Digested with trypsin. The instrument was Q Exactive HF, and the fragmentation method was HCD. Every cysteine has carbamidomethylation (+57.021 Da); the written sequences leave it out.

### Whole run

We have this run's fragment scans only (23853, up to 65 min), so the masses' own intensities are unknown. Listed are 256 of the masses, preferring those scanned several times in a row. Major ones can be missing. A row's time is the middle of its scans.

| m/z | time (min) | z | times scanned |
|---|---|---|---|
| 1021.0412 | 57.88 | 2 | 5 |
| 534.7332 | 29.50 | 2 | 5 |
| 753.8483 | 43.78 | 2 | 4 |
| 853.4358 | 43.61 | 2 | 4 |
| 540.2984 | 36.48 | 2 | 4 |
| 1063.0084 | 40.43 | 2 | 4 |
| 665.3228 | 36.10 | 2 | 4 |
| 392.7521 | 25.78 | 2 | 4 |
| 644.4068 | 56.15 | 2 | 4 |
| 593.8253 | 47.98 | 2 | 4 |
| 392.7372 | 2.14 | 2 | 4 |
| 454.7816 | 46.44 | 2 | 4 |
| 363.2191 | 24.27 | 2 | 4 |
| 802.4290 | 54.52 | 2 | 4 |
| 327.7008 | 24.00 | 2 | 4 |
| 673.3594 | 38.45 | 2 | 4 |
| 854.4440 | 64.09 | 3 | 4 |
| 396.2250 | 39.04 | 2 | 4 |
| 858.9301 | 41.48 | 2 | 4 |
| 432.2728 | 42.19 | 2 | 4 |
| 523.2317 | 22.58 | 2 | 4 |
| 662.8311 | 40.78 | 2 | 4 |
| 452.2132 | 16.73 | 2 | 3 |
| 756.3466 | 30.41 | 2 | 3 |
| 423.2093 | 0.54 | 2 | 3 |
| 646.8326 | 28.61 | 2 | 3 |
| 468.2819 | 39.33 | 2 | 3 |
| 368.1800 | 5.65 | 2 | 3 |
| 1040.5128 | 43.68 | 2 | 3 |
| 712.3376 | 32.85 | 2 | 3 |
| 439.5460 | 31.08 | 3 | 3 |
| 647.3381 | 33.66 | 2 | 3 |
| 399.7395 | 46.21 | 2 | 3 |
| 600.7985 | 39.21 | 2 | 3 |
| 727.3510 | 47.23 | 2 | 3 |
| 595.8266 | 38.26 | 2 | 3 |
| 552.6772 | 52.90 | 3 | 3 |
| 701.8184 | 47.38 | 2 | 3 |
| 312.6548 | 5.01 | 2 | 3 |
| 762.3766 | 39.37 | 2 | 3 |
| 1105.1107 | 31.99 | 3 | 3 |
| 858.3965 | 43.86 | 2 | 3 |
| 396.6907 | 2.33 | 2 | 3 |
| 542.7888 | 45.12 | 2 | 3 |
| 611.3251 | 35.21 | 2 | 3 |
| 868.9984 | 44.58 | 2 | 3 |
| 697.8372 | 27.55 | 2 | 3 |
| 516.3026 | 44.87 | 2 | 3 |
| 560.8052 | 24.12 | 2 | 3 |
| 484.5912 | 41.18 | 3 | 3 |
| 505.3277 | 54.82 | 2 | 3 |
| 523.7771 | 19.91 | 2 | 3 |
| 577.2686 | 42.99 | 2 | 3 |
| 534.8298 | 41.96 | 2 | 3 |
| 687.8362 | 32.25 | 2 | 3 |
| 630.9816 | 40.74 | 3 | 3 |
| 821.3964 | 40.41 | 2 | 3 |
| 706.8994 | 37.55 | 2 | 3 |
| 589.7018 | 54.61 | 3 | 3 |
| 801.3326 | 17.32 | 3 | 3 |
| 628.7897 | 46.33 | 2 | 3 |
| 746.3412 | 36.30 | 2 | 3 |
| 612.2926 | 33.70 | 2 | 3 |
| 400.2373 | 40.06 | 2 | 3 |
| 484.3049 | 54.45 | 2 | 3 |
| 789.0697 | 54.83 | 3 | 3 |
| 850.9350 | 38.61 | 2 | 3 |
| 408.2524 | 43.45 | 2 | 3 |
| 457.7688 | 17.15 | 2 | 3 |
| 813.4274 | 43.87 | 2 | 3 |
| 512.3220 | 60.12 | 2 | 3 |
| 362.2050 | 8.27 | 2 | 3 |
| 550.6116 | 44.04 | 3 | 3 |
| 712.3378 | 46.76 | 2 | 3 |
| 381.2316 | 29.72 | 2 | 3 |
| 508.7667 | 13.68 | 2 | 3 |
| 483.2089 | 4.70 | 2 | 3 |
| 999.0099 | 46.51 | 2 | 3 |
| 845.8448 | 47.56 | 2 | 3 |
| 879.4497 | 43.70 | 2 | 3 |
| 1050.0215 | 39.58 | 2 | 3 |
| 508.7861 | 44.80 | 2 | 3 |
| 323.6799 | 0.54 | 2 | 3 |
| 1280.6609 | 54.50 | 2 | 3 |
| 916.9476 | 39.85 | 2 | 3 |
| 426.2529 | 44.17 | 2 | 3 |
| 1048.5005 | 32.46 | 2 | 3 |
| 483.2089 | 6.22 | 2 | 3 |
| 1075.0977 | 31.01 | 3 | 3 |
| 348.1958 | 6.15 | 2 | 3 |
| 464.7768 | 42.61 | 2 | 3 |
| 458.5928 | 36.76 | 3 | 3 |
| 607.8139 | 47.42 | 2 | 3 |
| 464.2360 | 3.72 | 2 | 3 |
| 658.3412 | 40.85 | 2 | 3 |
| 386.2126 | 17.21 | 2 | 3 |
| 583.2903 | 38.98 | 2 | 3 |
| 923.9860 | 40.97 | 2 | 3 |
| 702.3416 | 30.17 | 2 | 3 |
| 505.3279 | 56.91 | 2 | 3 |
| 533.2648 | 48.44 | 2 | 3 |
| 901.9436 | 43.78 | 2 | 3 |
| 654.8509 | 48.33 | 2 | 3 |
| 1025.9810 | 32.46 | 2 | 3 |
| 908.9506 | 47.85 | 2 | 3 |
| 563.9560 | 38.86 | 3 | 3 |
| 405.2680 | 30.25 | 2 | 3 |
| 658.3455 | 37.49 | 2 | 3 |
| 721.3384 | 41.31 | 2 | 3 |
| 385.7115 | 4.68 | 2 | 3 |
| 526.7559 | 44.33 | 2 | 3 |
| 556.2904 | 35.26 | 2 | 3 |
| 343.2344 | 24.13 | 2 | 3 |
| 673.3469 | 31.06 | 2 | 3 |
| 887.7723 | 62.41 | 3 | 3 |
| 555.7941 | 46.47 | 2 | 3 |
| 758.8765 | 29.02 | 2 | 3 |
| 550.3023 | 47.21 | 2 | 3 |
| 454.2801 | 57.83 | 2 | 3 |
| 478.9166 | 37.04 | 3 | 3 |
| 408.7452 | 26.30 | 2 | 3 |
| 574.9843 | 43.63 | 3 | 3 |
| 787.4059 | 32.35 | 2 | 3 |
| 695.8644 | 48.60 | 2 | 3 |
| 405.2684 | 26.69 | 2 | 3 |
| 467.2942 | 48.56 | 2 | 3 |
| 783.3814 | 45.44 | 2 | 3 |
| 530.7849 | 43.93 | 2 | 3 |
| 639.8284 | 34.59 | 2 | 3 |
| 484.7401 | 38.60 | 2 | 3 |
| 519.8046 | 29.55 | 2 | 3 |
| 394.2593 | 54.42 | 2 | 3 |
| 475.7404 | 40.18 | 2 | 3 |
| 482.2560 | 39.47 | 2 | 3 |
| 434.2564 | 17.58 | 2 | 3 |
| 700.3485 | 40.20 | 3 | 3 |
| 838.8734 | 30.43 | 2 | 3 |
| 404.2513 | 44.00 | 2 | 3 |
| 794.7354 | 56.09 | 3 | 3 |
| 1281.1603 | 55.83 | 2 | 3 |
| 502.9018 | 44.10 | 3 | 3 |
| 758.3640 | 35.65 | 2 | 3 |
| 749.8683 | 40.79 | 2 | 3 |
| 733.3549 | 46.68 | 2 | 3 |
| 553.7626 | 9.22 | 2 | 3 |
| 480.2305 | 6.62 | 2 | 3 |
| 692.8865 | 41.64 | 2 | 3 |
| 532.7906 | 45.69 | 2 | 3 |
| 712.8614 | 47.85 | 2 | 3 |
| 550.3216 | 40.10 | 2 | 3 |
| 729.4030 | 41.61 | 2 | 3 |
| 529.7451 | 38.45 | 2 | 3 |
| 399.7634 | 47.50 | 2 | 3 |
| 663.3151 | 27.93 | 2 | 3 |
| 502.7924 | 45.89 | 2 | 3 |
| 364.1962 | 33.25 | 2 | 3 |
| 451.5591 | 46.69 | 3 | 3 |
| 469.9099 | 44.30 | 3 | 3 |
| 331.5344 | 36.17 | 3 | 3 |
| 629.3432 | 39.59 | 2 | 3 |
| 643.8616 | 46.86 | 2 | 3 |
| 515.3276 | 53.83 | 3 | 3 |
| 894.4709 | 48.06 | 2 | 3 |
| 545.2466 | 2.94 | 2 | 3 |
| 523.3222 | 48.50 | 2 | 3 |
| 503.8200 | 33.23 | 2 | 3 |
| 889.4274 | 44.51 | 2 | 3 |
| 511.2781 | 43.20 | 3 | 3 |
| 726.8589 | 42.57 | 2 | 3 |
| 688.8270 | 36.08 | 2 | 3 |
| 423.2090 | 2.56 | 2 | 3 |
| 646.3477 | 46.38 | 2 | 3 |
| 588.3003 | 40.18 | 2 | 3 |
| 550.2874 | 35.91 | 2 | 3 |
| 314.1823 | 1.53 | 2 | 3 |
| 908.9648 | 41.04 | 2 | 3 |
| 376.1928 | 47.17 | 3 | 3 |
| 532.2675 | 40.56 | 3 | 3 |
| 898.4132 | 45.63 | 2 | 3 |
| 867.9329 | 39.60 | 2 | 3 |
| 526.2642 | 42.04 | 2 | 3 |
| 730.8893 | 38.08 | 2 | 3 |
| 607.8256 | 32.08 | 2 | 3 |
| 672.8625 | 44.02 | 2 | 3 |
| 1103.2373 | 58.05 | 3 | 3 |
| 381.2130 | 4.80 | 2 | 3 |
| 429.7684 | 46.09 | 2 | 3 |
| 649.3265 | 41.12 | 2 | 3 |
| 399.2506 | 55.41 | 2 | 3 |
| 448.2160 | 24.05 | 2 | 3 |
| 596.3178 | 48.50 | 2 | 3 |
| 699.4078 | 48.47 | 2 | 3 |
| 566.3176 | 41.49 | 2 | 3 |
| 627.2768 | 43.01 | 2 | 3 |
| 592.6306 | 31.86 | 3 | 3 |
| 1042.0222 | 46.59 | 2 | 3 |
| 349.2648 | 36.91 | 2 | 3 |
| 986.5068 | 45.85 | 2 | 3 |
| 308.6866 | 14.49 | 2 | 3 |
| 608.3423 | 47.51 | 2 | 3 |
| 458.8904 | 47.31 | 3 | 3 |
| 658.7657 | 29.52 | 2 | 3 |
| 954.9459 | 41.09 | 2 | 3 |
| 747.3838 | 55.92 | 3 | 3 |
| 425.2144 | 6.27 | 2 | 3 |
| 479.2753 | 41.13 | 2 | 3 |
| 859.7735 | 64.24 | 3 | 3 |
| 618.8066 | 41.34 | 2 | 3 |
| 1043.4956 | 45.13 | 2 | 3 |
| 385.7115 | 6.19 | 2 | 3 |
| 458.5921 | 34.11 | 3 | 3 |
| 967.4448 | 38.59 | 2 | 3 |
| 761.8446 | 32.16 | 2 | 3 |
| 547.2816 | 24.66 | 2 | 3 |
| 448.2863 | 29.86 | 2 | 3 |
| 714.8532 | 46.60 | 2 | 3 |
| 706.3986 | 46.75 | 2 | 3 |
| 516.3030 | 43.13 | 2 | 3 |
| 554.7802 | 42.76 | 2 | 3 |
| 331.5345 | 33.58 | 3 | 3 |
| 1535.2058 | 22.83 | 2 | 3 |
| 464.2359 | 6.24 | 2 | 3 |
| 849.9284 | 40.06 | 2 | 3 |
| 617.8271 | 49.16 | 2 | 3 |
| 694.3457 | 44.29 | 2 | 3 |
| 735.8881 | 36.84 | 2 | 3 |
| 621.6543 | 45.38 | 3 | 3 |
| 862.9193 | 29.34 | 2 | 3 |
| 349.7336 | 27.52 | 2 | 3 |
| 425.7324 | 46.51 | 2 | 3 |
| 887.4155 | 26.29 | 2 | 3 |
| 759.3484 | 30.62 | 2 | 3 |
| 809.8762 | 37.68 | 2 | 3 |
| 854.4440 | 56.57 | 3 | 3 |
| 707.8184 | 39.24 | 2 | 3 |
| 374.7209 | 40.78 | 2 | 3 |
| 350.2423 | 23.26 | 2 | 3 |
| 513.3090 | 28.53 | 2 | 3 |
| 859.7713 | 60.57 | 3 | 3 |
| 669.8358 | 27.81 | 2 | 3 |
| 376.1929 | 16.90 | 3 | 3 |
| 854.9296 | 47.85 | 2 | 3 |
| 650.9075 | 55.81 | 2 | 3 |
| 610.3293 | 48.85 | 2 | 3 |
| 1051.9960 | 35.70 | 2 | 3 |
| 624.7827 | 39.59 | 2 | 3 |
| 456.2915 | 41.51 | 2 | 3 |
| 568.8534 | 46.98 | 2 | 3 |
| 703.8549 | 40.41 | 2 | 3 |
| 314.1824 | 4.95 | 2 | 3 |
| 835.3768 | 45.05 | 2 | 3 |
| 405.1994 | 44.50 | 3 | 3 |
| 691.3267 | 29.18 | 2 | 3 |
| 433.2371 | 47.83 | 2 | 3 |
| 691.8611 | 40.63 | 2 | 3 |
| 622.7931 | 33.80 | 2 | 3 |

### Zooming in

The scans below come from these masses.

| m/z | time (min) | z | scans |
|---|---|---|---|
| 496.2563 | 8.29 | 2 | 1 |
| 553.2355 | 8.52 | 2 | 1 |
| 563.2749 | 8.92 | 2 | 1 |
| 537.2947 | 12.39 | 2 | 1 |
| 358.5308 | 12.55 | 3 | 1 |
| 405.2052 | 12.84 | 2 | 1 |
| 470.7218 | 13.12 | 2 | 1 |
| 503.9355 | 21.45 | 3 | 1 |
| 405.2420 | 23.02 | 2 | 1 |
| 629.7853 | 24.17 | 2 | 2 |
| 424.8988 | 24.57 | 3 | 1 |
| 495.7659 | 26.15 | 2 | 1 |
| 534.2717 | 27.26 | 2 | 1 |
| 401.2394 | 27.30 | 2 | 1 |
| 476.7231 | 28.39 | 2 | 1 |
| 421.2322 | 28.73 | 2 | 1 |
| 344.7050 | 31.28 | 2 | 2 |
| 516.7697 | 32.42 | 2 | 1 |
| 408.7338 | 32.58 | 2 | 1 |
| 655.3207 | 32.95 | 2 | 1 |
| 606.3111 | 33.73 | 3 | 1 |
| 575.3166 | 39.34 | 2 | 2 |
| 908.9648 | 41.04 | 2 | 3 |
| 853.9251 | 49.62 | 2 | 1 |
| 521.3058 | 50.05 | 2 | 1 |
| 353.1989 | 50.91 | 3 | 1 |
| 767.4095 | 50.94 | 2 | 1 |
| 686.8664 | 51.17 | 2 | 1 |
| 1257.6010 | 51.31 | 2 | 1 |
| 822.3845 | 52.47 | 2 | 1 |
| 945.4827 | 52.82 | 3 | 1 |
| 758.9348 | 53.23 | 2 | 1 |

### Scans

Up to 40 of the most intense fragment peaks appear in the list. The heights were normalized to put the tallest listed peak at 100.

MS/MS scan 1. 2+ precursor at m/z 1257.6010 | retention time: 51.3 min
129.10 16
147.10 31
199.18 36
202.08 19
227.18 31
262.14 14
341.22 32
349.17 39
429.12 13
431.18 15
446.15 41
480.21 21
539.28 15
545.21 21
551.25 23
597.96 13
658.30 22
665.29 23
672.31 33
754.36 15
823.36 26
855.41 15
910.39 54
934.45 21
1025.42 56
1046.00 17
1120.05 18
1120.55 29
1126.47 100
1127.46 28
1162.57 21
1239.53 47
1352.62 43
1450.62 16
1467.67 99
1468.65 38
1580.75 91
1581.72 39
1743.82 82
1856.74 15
Proposed sequence: LINSEDVYIDLLTDSGTNAMSDK
Match confidence: 99%
What each peak is: y1-18 = 129.10; a2 = 199.18; internal-NS = 202.08; b2 = 227.18; y2 = 262.14; b3 = 341.22; y3 = 349.17; internal-NSED = 446.15; y4 = 480.21; b5-18 = 539.28; y5 = 551.25; y6 = 665.29; b6 = 672.31; b7-17 = 754.36; y8 = 823.36; y9 = 910.39; b8 = 934.45; y10 = 1025.42; y11 = 1126.47; b10 = 1162.57; y12 = 1239.53; y13 = 1352.62; y14-17 = 1450.62; y14 = 1467.67; y15 = 1580.75; y16 = 1743.82

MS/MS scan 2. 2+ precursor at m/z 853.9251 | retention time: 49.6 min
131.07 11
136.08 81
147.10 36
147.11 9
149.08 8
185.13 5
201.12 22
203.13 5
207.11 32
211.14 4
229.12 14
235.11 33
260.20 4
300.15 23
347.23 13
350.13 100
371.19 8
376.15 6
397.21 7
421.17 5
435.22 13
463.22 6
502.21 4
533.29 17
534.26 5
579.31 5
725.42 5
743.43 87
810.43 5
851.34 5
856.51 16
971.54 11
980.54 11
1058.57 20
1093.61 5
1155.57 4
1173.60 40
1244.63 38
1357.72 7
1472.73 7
Proposed sequence: YADLADSDIPLGESLK
Match confidence: 99%
What each peak is: Imm-Y = 136.08; y1 = 147.11; internal-LA = 185.13; internal-SL = 201.12; a2 = 207.11; internal-IP = 211.14; internal-DL = 229.12; b2 = 235.11; y2 = 260.20; internal-ADL = 300.15; y3 = 347.23; b3 = 350.13; internal-ADLA = 371.19; internal-PLGE = 397.21; a4 = 435.22; b4 = 463.22; y5 = 533.29; b5 = 534.26; y7-18 = 725.42; y7 = 743.43; b8 = 851.34; y8 = 856.51; y9 = 971.54; y10 = 1058.57; y11 = 1173.60; y12 = 1244.63; y13 = 1357.72

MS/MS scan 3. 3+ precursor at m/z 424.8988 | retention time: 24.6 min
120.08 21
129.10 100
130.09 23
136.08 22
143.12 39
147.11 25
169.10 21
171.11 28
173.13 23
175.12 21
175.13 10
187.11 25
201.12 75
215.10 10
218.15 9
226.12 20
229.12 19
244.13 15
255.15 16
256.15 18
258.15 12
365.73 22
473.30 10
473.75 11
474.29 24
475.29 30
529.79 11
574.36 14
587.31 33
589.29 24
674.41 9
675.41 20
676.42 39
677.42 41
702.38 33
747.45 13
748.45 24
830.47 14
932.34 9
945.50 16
Proposed sequence: VDLDKIEQNAK
Match confidence: 99%
What each peak is: y1-18 = 129.10; y1-17 = 130.09; y1 = 147.11; a2 = 187.11; y2-17 = 201.12; b2 = 215.10; y2 = 218.15; y9^2+ = 529.79; y10^2+ = 587.31; y5 = 589.29; y6 = 702.38; y7 = 830.47; y8 = 945.50

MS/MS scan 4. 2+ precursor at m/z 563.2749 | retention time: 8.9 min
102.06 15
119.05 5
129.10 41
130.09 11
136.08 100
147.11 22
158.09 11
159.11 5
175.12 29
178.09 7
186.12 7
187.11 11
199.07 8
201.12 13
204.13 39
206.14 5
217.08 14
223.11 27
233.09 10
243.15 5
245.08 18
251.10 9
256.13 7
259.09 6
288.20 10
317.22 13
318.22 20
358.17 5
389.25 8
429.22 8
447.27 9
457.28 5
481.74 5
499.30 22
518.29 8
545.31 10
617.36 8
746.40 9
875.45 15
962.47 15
Proposed sequence: YSEEVENKK
Match confidence: 99%
What each peak is: Imm-E = 102.06; y1-18 = 129.10; y1-17 = 130.09; Imm-Y = 136.08; y1 = 147.11; internal-SE-18 = 199.07; internal-SE = 217.08; a2 = 223.11; b2-18 = 233.09; internal-NK = 243.15; b2 = 251.10; internal-EE = 259.09; y3 = 389.25; y7-18^2+ = 429.22; y8^2+ = 481.74; y4 = 518.29; y5 = 617.36; y6 = 746.40; y7 = 875.45; y8 = 962.47

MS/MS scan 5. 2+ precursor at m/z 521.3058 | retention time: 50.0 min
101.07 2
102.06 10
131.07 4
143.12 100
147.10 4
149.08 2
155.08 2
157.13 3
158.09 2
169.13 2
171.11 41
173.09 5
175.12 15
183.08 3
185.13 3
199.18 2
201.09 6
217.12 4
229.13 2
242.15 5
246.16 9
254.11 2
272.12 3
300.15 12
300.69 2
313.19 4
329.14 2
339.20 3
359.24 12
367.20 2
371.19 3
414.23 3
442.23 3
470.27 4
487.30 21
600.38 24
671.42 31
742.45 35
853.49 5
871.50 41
Proposed sequence: GIEAALQLAR
Match confidence: 99%
What each peak is: Imm-Q = 101.07; Imm-E = 102.06; a2 = 143.12; internal-AL-28 = 157.13; y1-17 = 158.09; b2 = 171.11; internal-EA-28 = 173.09; y1 = 175.12; internal-EA-18 = 183.08; internal-AL = 185.13; internal-EA = 201.09; y2-17 = 229.13; internal-LQ = 242.15; y2 = 246.16; internal-EAA-18 = 254.11; internal-EAA = 272.12; b3 = 300.15; y5^2+ = 300.69; internal-ALQ = 313.19; y3 = 359.24; b4 = 371.19; a5 = 414.23; b5 = 442.23; y4-17 = 470.27; y4 = 487.30; y5 = 600.38; y6 = 671.42; y7 = 742.45; y8-18 = 853.49; y8 = 871.50

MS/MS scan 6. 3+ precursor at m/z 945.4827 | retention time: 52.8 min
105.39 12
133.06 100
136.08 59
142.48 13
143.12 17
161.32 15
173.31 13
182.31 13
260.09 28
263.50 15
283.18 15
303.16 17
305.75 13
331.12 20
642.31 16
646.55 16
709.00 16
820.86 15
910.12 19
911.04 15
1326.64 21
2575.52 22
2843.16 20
Proposed sequence: SGDAPLTVNELGTAYVSATTGAVATALGLN
Match confidence: 60%
What each peak is: y1 = 133.06; Imm-Y = 136.08; b3 = 260.09; y3 = 303.16; b4 = 331.12; b7 = 642.31; b14 = 1326.64

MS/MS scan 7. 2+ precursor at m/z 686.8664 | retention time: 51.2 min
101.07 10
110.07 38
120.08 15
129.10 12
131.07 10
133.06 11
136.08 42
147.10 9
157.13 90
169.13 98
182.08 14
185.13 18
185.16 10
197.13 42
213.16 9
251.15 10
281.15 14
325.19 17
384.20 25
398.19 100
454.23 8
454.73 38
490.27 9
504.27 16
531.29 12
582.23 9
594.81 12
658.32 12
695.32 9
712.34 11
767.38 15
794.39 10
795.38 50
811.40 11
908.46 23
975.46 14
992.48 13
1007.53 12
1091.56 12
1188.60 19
Proposed sequence: AIPVQEGFHIVY
Match confidence: 99%
What each peak is: Imm-Q = 101.07; Imm-H = 110.07; Imm-F = 120.08; Imm-Y = 136.08; a2 = 157.13; y1 = 182.08; b2 = 185.13; y2 = 281.15; internal-PVQ = 325.19; internal-PVQE = 454.23; y4 = 531.29; y10^2+ = 594.81; internal-PVQEGF = 658.32; y8-17 = 975.46; y8 = 992.48; y9 = 1091.56; y10 = 1188.60

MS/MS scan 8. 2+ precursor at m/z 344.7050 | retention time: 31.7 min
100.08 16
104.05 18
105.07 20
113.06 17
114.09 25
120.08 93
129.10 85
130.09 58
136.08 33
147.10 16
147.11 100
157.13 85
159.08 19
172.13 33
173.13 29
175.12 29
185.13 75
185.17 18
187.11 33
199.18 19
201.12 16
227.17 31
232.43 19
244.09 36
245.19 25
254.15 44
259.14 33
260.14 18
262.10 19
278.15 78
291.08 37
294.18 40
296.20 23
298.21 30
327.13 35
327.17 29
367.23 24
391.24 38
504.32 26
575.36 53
Proposed sequence: no reliable match

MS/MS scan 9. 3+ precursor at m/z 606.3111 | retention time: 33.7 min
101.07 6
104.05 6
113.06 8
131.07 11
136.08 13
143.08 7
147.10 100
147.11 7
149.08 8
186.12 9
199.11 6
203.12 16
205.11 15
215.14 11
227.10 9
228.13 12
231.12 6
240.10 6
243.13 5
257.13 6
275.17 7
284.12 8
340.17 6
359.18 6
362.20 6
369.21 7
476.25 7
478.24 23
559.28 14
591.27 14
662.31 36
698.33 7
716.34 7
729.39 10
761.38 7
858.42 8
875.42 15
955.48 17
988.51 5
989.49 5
Proposed sequence: MVQQQTILNVADNSGAK
Match confidence: 99%
What each peak is: Imm-Q = 101.07; Imm-M = 104.05; y1 = 147.11; a2 = 203.12; b2 = 231.12; y3 = 275.17; b3 = 359.18; y4 = 362.20; y5 = 476.25; y6 = 591.27; y7 = 662.31; b6-18 = 698.33; b6 = 716.34; y8 = 761.38; y9 = 875.42; y10 = 988.51

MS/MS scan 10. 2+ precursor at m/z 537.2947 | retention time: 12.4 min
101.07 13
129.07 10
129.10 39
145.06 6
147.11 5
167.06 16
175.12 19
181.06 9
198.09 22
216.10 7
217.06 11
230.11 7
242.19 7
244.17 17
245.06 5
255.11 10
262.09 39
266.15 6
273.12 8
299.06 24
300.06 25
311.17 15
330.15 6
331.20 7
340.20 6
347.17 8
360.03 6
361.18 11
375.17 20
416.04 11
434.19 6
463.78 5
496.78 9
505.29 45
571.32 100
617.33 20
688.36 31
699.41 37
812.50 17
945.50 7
Proposed sequence: M(ox)NIKPIGER
Match confidence: 99%
What each peak is: y1 = 175.12; b2-64 = 198.09; b2-17 = 245.06; b2 = 262.09; b3-64 = 311.17; a3 = 347.17; y3 = 361.18; b3 = 375.17; y8^2+ = 463.78; precursor-64^2+ = 505.29; y5 = 571.32; y6 = 699.41; y7 = 812.50

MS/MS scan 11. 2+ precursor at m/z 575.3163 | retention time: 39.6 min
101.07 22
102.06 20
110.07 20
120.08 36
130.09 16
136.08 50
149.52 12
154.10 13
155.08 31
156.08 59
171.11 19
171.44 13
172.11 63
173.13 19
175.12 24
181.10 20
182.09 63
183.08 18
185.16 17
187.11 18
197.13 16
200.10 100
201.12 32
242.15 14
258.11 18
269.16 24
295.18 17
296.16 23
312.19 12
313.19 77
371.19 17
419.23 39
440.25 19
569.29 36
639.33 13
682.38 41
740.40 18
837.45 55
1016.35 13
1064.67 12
Proposed sequence: QAIPTIQEIH
Match confidence: 99%
What each peak is: a1 = 101.07; Imm-E = 102.06; Imm-H = 110.07; y1 = 156.08; a2 = 172.11; b2-18 = 182.09; b2-17 = 183.08; b2 = 200.10; internal-IQ = 242.15; internal-QE = 258.11; y2 = 269.16; b3-18 = 295.18; b3-17 = 296.16; internal-IPT = 312.19; b3 = 313.19; internal-IQE = 371.19; y7^2+ = 419.23; internal-PTIQ = 440.25; internal-PTIQE = 569.29; internal-PTIQEI = 682.38; y6 = 740.40; y7 = 837.45

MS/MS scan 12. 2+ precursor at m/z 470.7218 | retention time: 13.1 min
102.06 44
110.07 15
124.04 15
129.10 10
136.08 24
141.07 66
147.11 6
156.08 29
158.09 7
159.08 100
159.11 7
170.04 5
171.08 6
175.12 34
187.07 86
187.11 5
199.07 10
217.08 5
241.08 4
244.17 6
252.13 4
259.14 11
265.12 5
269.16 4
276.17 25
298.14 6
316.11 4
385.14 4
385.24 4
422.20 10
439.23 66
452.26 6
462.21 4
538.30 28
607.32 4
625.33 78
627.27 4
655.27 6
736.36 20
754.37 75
Proposed sequence: GEESVYTR
Match confidence: 99%
What each peak is: Imm-E = 102.06; Imm-Y = 136.08; y1-17 = 158.09; a2 = 159.08; internal-SV-28 = 159.11; y1 = 175.12; b2 = 187.07; internal-SV = 187.11; internal-ES-18 = 199.07; internal-ES = 217.08; y2-17 = 259.14; internal-YT = 265.12; y2 = 276.17; b3 = 316.11; b4-18 = 385.14; y3-17 = 422.20; y3 = 439.23; precursor-17^2+ = 462.21; y4 = 538.30; y5-18 = 607.32; y5 = 625.33; y6-18 = 736.36; y6 = 754.37

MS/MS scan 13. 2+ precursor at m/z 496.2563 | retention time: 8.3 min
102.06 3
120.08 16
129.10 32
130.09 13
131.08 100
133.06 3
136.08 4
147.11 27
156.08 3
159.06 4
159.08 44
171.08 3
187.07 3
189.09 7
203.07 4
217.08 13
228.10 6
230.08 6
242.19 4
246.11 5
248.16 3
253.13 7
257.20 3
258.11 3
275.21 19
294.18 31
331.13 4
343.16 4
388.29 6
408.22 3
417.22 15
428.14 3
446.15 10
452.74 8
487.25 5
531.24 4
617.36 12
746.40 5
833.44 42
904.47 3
Proposed sequence: SASENDIKK
Match confidence: 99%
What each peak is: Imm-E = 102.06; y1-18 = 129.10; y1-17 = 130.09; a2 = 131.08; y1 = 147.11; b2 = 159.08; internal-SE-28 = 189.09; internal-SE = 217.08; b3-18 = 228.10; internal-ND = 230.08; internal-IK = 242.19; b3 = 246.11; y2-18 = 257.20; y2 = 275.21; internal-SEN = 331.13; internal-NDI = 343.16; y3 = 388.29; y7-18^2+ = 408.22; y7^2+ = 417.22; internal-SEND = 446.15; y8^2+ = 452.74; precursor-18^2+ = 487.25; y5 = 617.36; y6 = 746.40; y7 = 833.44; y8 = 904.47

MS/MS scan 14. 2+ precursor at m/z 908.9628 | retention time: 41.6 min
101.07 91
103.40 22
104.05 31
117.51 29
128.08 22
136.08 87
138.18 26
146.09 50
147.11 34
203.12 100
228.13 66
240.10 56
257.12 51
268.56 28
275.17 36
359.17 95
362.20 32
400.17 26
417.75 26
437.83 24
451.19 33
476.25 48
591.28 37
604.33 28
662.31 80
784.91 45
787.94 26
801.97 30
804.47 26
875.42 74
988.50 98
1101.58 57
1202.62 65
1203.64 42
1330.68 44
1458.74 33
Same neutral mass as scan 9, in a different charge state, but 8 min later. Shared peaks include scan 9's y1, y3, y4, y5, y6, y7, y9 and y10.
Proposed sequence: MVQQQTILNVADNSGAK
Match confidence: 99%
What each peak is: Imm-Q = 101.07; Imm-M = 104.05; y1 = 147.11; a2 = 203.12; internal-VQ = 228.13; internal-QQ = 257.12; y3 = 275.17; b3 = 359.17; y4 = 362.20; y5 = 476.25; y6 = 591.28; y7 = 662.31; y15-18^2+ = 784.91; y9 = 875.42; y10 = 988.50; y11 = 1101.58; y12 = 1202.62; y13 = 1330.68; y14 = 1458.74

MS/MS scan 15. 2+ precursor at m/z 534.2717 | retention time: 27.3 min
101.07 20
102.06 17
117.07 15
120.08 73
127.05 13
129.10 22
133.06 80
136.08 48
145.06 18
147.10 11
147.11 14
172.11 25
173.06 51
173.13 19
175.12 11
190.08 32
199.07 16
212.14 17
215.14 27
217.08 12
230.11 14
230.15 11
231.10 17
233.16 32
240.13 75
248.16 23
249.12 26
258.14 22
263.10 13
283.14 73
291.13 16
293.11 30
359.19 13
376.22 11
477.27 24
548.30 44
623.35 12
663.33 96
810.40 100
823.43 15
Proposed sequence: GSLFDATQTK
Match confidence: 99%
What each peak is: Imm-Q = 101.07; a2 = 117.07; Imm-F = 120.08; b2-18 = 127.05; y1-18 = 129.10; b2 = 145.06; y1 = 147.11; internal-TQ = 230.11; a3 = 230.15; b3-18 = 240.13; y2 = 248.16; b3 = 258.14; internal-FD = 263.10; y3-17 = 359.19; y3 = 376.22; y4 = 477.27; y5 = 548.30; y6 = 663.33; y7 = 810.40

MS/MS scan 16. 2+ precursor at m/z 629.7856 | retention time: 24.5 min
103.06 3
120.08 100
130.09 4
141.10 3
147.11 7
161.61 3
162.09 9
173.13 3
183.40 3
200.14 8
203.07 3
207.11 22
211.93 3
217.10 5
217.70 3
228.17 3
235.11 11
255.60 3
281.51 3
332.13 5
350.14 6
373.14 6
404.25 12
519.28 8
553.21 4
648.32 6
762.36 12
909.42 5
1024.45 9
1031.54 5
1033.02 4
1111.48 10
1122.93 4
Proposed sequence: FSDFNEDGTVK
Match confidence: 99%
What each peak is: Imm-F = 120.08; y1-17 = 130.09; y1 = 147.11; internal-SD = 203.07; a2 = 207.11; b2-18 = 217.10; y2-18 = 228.17; b2 = 235.11; b3-18 = 332.13; b3 = 350.14; y4 = 404.25; y5 = 519.28; y6 = 648.32; y7 = 762.36; y8 = 909.42; y9 = 1024.45; y10 = 1111.48

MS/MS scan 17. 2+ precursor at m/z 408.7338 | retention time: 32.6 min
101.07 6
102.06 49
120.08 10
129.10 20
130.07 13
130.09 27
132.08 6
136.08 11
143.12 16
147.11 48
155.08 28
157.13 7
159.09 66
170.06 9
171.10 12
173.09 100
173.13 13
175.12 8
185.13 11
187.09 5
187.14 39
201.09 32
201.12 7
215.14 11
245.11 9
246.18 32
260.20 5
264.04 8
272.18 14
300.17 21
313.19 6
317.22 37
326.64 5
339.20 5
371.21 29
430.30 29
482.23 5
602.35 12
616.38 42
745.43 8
Proposed sequence: AEWLAVK
Match confidence: 99%
What each peak is: Imm-E = 102.06; y1-18 = 129.10; y1-17 = 130.09; y1 = 147.11; internal-LA-28 = 157.13; Imm-W = 159.09; a2 = 173.09; internal-LA = 185.13; b2 = 201.09; y2 = 246.18; internal-WL-28 = 272.18; internal-WL = 300.17; y3 = 317.22; internal-WLA = 371.21; y4 = 430.30; y5 = 616.38; y6 = 745.43

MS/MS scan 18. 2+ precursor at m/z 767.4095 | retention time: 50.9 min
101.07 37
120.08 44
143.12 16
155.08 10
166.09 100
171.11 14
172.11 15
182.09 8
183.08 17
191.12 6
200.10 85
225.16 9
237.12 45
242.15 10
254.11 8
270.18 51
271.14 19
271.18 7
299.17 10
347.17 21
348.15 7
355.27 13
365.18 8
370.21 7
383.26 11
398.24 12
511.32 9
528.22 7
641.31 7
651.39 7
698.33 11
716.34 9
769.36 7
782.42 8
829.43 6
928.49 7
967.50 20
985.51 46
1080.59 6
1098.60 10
Proposed sequence: VGIIGAGTMGAGIAQAF
Match confidence: 99%
What each peak is: Imm-Q = 101.07; Imm-F = 120.08; internal-GI-28 = 143.12; y1 = 166.09; internal-GI = 171.11; internal-AQ-28 = 172.11; internal-AQ = 200.10; y2 = 237.12; internal-IGA = 242.15; b3 = 270.18; internal-AQA = 271.14; internal-IGAG = 299.17; y3-18 = 347.17; y3-17 = 348.15; a4 = 355.27; y3 = 365.18; internal-GIAQ = 370.21; b4 = 383.26; b6 = 511.32; b8-18 = 651.39; b9-18 = 782.42; b11 = 928.49; b12-18 = 967.50; b12 = 985.51; b13-18 = 1080.59; b13 = 1098.60

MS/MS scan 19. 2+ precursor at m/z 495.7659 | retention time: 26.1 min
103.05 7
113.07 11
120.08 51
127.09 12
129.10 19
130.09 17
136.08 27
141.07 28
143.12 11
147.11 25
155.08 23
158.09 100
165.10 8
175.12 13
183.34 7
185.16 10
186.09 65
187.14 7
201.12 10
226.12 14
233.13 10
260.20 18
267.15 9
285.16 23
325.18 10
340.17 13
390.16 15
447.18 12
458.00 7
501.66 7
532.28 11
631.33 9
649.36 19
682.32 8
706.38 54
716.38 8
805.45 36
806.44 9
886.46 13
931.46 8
Proposed sequence: NAVGPYELK
Match confidence: 99%
What each peak is: internal-GP-28 = 127.09; y1-18 = 129.10; y1-17 = 130.09; Imm-Y = 136.08; y1 = 147.11; internal-GP = 155.08; a2 = 158.09; b2 = 186.09; y2 = 260.20; b3-18 = 267.15; b3 = 285.16; y5^2+ = 325.18; internal-GPYE = 447.18; y5 = 649.36; y6 = 706.38; y7 = 805.45

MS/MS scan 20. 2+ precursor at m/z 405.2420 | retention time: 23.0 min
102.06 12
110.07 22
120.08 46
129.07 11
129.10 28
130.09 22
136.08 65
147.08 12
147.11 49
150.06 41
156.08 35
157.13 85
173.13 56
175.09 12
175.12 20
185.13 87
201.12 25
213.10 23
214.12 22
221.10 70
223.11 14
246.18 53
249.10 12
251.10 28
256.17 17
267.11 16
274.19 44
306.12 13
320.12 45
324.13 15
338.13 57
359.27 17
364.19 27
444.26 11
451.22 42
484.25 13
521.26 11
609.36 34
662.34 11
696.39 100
Proposed sequence: ISSYLVK
Match confidence: 98%
What each peak is: y1-18 = 129.10; y1-17 = 130.09; Imm-Y = 136.08; y1 = 147.11; a2 = 173.13; b2 = 201.12; y2 = 246.18; internal-SSY-18 = 320.12; internal-SSY = 338.13; y3 = 359.27; internal-SYL = 364.19; b4 = 451.22; y5 = 609.36; y6 = 696.39

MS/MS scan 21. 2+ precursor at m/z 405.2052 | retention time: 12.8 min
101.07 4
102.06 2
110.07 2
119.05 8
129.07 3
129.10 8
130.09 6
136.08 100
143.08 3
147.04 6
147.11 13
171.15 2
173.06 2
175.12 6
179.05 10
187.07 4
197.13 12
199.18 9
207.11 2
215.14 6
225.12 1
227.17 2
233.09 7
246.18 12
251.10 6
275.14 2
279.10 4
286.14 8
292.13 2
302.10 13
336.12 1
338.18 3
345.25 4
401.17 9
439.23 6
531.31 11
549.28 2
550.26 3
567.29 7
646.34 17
Proposed sequence: YDGEVVK
Match confidence: 99%
What each peak is: Imm-E = 102.06; y1-18 = 129.10; y1-17 = 130.09; Imm-Y = 136.08; y1 = 147.11; internal-DG = 173.06; internal-GE = 187.07; y2 = 246.18; a2 = 251.10; b2 = 279.10; internal-GEV = 286.14; internal-DGE = 302.10; b3 = 336.12; y3 = 345.25; internal-DGEV = 401.17; y5 = 531.31; y6 = 646.34

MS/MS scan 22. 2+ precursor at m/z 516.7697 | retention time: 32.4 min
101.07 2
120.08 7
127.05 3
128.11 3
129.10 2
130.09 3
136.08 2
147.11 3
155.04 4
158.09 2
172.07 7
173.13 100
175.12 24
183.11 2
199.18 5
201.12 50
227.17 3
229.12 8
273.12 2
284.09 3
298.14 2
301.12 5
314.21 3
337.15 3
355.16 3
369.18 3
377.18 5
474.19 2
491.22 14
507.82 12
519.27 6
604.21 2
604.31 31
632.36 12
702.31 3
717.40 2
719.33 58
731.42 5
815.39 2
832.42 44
Proposed sequence: SLIDLNSDR
Match confidence: 99%
What each peak is: y1-17 = 158.09; a2 = 173.13; y1 = 175.12; b2-18 = 183.11; internal-LI-28 = 199.18; b2 = 201.12; internal-LI = 227.17; internal-ID = 229.12; y2-17 = 273.12; b3 = 314.21; y3 = 377.18; y4-17 = 474.19; y4 = 491.22; y5 = 604.31; y6-17 = 702.31; y6 = 719.33; y7-17 = 815.39; y7 = 832.42

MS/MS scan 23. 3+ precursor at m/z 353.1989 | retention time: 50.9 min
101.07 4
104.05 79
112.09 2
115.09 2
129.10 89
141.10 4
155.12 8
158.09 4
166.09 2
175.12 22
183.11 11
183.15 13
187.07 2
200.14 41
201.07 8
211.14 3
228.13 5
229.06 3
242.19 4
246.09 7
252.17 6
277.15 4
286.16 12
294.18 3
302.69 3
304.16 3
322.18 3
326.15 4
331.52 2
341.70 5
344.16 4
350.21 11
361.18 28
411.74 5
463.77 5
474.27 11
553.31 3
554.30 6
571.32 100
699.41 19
Compared with scan 10, the neutral mass is about 16.00 Da lighter. Shared peaks include that scan's y1, y3, y5, y6 and y8^2+. Moved by the same mass: that scan's b2 to 246.09.
Proposed sequence: MNIKPIGER
Match confidence: 99%
What each peak is: Imm-M = 104.05; Imm-R-17 = 112.09; y1-17 = 158.09; y1 = 175.12; internal-PI-28 = 183.15; internal-GE = 187.07; internal-NI-28 = 200.14; internal-PI = 211.14; internal-NI = 228.13; b2-17 = 229.06; internal-IK = 242.19; b2 = 246.09; y5^2+ = 286.16; y2 = 304.16; y6-17^2+ = 341.70; y3-17 = 344.16; y6^2+ = 350.21; y3 = 361.18; y8^2+ = 463.77; y4 = 474.27; y5-18 = 553.31; y5-17 = 554.30; y5 = 571.32; y6 = 699.41

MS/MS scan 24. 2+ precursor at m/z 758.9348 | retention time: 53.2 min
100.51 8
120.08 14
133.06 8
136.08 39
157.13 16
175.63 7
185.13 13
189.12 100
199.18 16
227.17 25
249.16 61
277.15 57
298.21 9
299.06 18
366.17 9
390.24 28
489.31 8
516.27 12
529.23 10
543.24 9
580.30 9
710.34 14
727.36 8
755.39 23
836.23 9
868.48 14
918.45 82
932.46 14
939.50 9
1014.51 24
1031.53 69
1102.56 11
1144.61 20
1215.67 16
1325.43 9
Proposed sequence: YLIVNAEDILAIIG
Match confidence: 99%
What each peak is: Imm-Y = 136.08; internal-LA-28 = 157.13; internal-LA = 185.13; y2 = 189.12; internal-LI-28 = 199.18; internal-LI = 227.17; a2 = 249.16; b2 = 277.15; internal-ILA = 298.21; b3 = 390.24; b4 = 489.31; b8 = 918.45; b9-17 = 1014.51; b9 = 1031.53; b10 = 1144.61; b11 = 1215.67

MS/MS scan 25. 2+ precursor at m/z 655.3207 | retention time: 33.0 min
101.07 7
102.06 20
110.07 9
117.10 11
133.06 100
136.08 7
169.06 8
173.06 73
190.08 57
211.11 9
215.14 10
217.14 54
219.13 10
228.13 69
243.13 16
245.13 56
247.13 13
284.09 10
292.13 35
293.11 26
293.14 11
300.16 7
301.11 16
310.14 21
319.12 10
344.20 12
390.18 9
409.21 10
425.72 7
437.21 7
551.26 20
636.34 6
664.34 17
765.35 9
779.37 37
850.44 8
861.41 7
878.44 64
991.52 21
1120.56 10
Proposed sequence: unassigned

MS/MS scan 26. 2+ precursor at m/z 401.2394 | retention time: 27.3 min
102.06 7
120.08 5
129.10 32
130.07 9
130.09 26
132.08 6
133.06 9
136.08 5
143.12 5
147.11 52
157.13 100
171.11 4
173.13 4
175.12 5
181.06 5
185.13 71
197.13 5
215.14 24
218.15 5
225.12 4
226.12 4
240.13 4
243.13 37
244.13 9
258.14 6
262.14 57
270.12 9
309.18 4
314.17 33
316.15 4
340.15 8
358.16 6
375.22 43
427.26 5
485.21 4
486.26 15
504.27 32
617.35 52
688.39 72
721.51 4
Proposed sequence: IAIEIDK
Match confidence: 99%
What each peak is: Imm-E = 102.06; y1-18 = 129.10; y1-17 = 130.09; y1 = 147.11; a2 = 157.13; b2 = 185.13; internal-IE-28 = 215.14; internal-IE-18 = 225.12; internal-IE = 243.13; y2-18 = 244.13; y2 = 262.14; y5^2+ = 309.18; internal-AIE = 314.17; internal-EID-18 = 340.15; internal-EID = 358.16; y3 = 375.22; b4 = 427.26; y4-18 = 486.26; y4 = 504.27; y5 = 617.35; y6 = 688.39

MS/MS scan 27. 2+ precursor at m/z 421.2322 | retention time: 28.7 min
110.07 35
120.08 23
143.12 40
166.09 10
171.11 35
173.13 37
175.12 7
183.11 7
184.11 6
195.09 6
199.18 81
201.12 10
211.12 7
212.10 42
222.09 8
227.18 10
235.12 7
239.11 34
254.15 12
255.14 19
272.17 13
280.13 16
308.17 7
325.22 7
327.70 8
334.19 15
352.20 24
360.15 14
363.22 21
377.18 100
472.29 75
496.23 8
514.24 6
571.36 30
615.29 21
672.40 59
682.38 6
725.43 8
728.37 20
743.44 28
Proposed sequence: IITHPNF
Match confidence: 99%
What each peak is: Imm-H = 110.07; Imm-F = 120.08; y1 = 166.09; a2 = 199.18; b2 = 227.18; y2 = 280.13; internal-ITH-18 = 334.19; internal-ITH = 352.20; y3-17 = 360.15; y3 = 377.18; y4-18 = 496.23; y4 = 514.24; y5 = 615.29; y6 = 728.37

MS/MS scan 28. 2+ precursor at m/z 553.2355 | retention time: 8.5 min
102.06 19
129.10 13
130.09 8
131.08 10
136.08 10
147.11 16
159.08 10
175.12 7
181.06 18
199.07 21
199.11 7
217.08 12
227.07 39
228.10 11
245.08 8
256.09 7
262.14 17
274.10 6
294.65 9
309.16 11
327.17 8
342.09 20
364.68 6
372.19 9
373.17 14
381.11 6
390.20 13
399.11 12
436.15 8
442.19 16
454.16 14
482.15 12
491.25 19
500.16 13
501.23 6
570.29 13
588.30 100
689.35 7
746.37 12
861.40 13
Proposed sequence: EDDGTPTQDK
Match confidence: 99%
What each peak is: a1 = 102.06; y1-18 = 129.10; y1-17 = 130.09; internal-GT-28 = 131.08; y1 = 147.11; internal-GT = 159.08; internal-TP = 199.11; a2 = 217.08; b2-18 = 227.07; b2 = 245.08; internal-DGT-18 = 256.09; y2 = 262.14; internal-DGT = 274.10; y5^2+ = 294.65; internal-PTQ-18 = 309.16; internal-PTQ = 327.17; b3-18 = 342.09; y7-18^2+ = 364.68; y3-18 = 372.19; y3-17 = 373.17; y3 = 390.20; b4-18 = 399.11; internal-PTQD = 442.19; y4 = 491.25; b5-18 = 500.16; y5-18 = 570.29; y5 = 588.30; y6 = 689.35; y7 = 746.37; y8 = 861.40

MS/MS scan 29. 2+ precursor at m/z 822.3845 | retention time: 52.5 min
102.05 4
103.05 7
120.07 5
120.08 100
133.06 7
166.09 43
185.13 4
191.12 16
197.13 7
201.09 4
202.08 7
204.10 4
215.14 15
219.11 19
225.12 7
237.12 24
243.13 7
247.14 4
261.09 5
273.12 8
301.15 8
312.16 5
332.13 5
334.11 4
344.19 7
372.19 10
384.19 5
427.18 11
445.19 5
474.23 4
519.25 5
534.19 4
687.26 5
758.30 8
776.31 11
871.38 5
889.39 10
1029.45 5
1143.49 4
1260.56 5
Proposed sequence: ELSDMEAIASNVFAF
Match confidence: 99%
What each peak is: a1 = 102.05; Imm-F = 120.08; y1 = 166.09; internal-AI = 185.13; internal-EA = 201.09; internal-SN = 202.08; a2 = 215.14; y2-18 = 219.11; b2-18 = 225.12; y2 = 237.12; b2 = 243.13; internal-VF = 247.14; internal-ME = 261.09; internal-ASN = 273.12; internal-SNV = 301.15; b3-18 = 312.16; internal-MEA = 332.13; internal-SDM = 334.11; internal-ASNV = 372.19; y3 = 384.19; b4-18 = 427.18; b4 = 445.19; b6-18 = 687.26; b7-18 = 758.30; b7 = 776.31; b8-18 = 871.38; b8 = 889.39; b10-18 = 1029.45; b11-18 = 1143.49; b12 = 1260.56

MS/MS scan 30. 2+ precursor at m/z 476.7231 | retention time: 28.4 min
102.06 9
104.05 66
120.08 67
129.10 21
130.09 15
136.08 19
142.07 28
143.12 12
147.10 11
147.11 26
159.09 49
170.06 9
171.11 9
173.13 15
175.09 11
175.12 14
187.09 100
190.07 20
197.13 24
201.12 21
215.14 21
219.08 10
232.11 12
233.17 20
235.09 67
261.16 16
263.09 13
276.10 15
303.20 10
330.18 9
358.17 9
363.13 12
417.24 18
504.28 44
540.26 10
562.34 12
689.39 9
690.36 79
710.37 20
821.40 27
Proposed sequence: MMWSGGGVK
Match confidence: 99%
What each peak is: Imm-M = 104.05; y1-18 = 129.10; y1-17 = 130.09; y1 = 147.11; Imm-W = 159.09; a2 = 235.09; b2 = 263.09; y3 = 303.20; y5 = 417.24; y6 = 504.28; y7 = 690.36; y8 = 821.40

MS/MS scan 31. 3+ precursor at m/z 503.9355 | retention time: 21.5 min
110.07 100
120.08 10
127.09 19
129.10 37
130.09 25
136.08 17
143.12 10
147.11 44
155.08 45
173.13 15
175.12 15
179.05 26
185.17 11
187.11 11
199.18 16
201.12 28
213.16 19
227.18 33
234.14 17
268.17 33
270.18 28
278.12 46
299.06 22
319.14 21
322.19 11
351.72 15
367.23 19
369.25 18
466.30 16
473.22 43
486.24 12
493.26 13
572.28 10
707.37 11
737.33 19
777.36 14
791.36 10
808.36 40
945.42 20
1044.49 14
Proposed sequence: PGLVVVHAEDGTTSK
Match confidence: 99%
What each peak is: Imm-H = 110.07; a2 = 127.09; y1-18 = 129.10; y1-17 = 130.09; y1 = 147.11; b2 = 155.08; internal-LV-28 = 185.17; internal-LV = 213.16; y2 = 234.14; b3 = 268.17; internal-GLV = 270.18; b7^2+ = 351.72; b4 = 367.23; internal-GLVV = 369.25; b5 = 466.30; y9^2+ = 473.22; y5 = 493.26; y11^2+ = 572.28; y7 = 737.33; y8 = 808.36; y9 = 945.42; y10 = 1044.49

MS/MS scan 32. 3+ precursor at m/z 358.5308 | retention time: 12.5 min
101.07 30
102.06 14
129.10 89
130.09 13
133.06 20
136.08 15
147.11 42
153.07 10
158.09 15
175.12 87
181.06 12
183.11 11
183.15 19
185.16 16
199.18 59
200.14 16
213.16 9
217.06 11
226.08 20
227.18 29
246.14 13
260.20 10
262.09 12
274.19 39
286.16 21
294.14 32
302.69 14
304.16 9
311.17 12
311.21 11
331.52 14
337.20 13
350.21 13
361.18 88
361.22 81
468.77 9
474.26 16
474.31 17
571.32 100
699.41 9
Same neutral mass as scan 10, in a different charge state and at about the same time. The peaks in common include that scan's b2, y1, y3, y5 and y6.
Proposed sequence: M(ox)NIKPIGER
Match confidence: 99%
What each peak is: Imm-E = 102.06; y1-17 = 158.09; y1 = 175.12; b2 = 262.09; y5^2+ = 286.16; y2 = 304.16; b3-64 = 311.17; precursor-64^3+ = 337.20; y6^2+ = 350.21; y3 = 361.18; y4 = 474.26; y5 = 571.32; y6 = 699.41

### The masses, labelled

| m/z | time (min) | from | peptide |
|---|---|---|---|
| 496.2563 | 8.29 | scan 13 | SASENDIKK |
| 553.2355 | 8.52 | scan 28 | EDDGTPTQDK |
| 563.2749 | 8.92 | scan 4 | YSEEVENKK |
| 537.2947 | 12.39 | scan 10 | M(ox)NIKPIGER |
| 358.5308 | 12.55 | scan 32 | M(ox)NIKPIGER |
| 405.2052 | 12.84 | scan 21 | YDGEVVK |
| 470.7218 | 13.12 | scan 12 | GEESVYTR |
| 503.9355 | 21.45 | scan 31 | PGLVVVHAEDGTTSK |
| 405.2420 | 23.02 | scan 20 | ISSYLVK |
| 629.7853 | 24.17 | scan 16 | FSDFNEDGTVK |
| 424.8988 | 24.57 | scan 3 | VDLDKIEQNAK |
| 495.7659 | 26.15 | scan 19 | NAVGPYELK |
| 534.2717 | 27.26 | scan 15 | GSLFDATQTK |
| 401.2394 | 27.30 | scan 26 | IAIEIDK |
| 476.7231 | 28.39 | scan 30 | MMWSGGGVK |
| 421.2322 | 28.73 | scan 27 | IITHPNF |
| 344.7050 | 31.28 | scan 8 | not assigned |
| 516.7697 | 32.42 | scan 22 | SLIDLNSDR |
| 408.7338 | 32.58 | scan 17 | AEWLAVK |
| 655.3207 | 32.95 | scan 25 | not assigned |
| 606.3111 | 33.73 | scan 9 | MVQQQTILNVADNSGAK |
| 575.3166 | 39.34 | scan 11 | QAIPTIQEIH |
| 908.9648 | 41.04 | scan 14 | MVQQQTILNVADNSGAK |
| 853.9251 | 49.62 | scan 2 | YADLADSDIPLGESLK |
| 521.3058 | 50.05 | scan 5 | GIEAALQLAR |
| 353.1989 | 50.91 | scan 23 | MNIKPIGER |
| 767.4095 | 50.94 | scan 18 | VGIIGAGTMGAGIAQAF |
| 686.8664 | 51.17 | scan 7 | AIPVQEGFHIVY |
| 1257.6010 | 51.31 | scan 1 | LINSEDVYIDLLTDSGTNAMSDK |
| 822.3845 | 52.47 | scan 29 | ELSDMEAIASNVFAF |
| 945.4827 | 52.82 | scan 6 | SGDAPLTVNELGTAYVSATTGAVATALGLN (uncertain) |
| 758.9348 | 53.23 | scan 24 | YLIVNAEDILAIIG |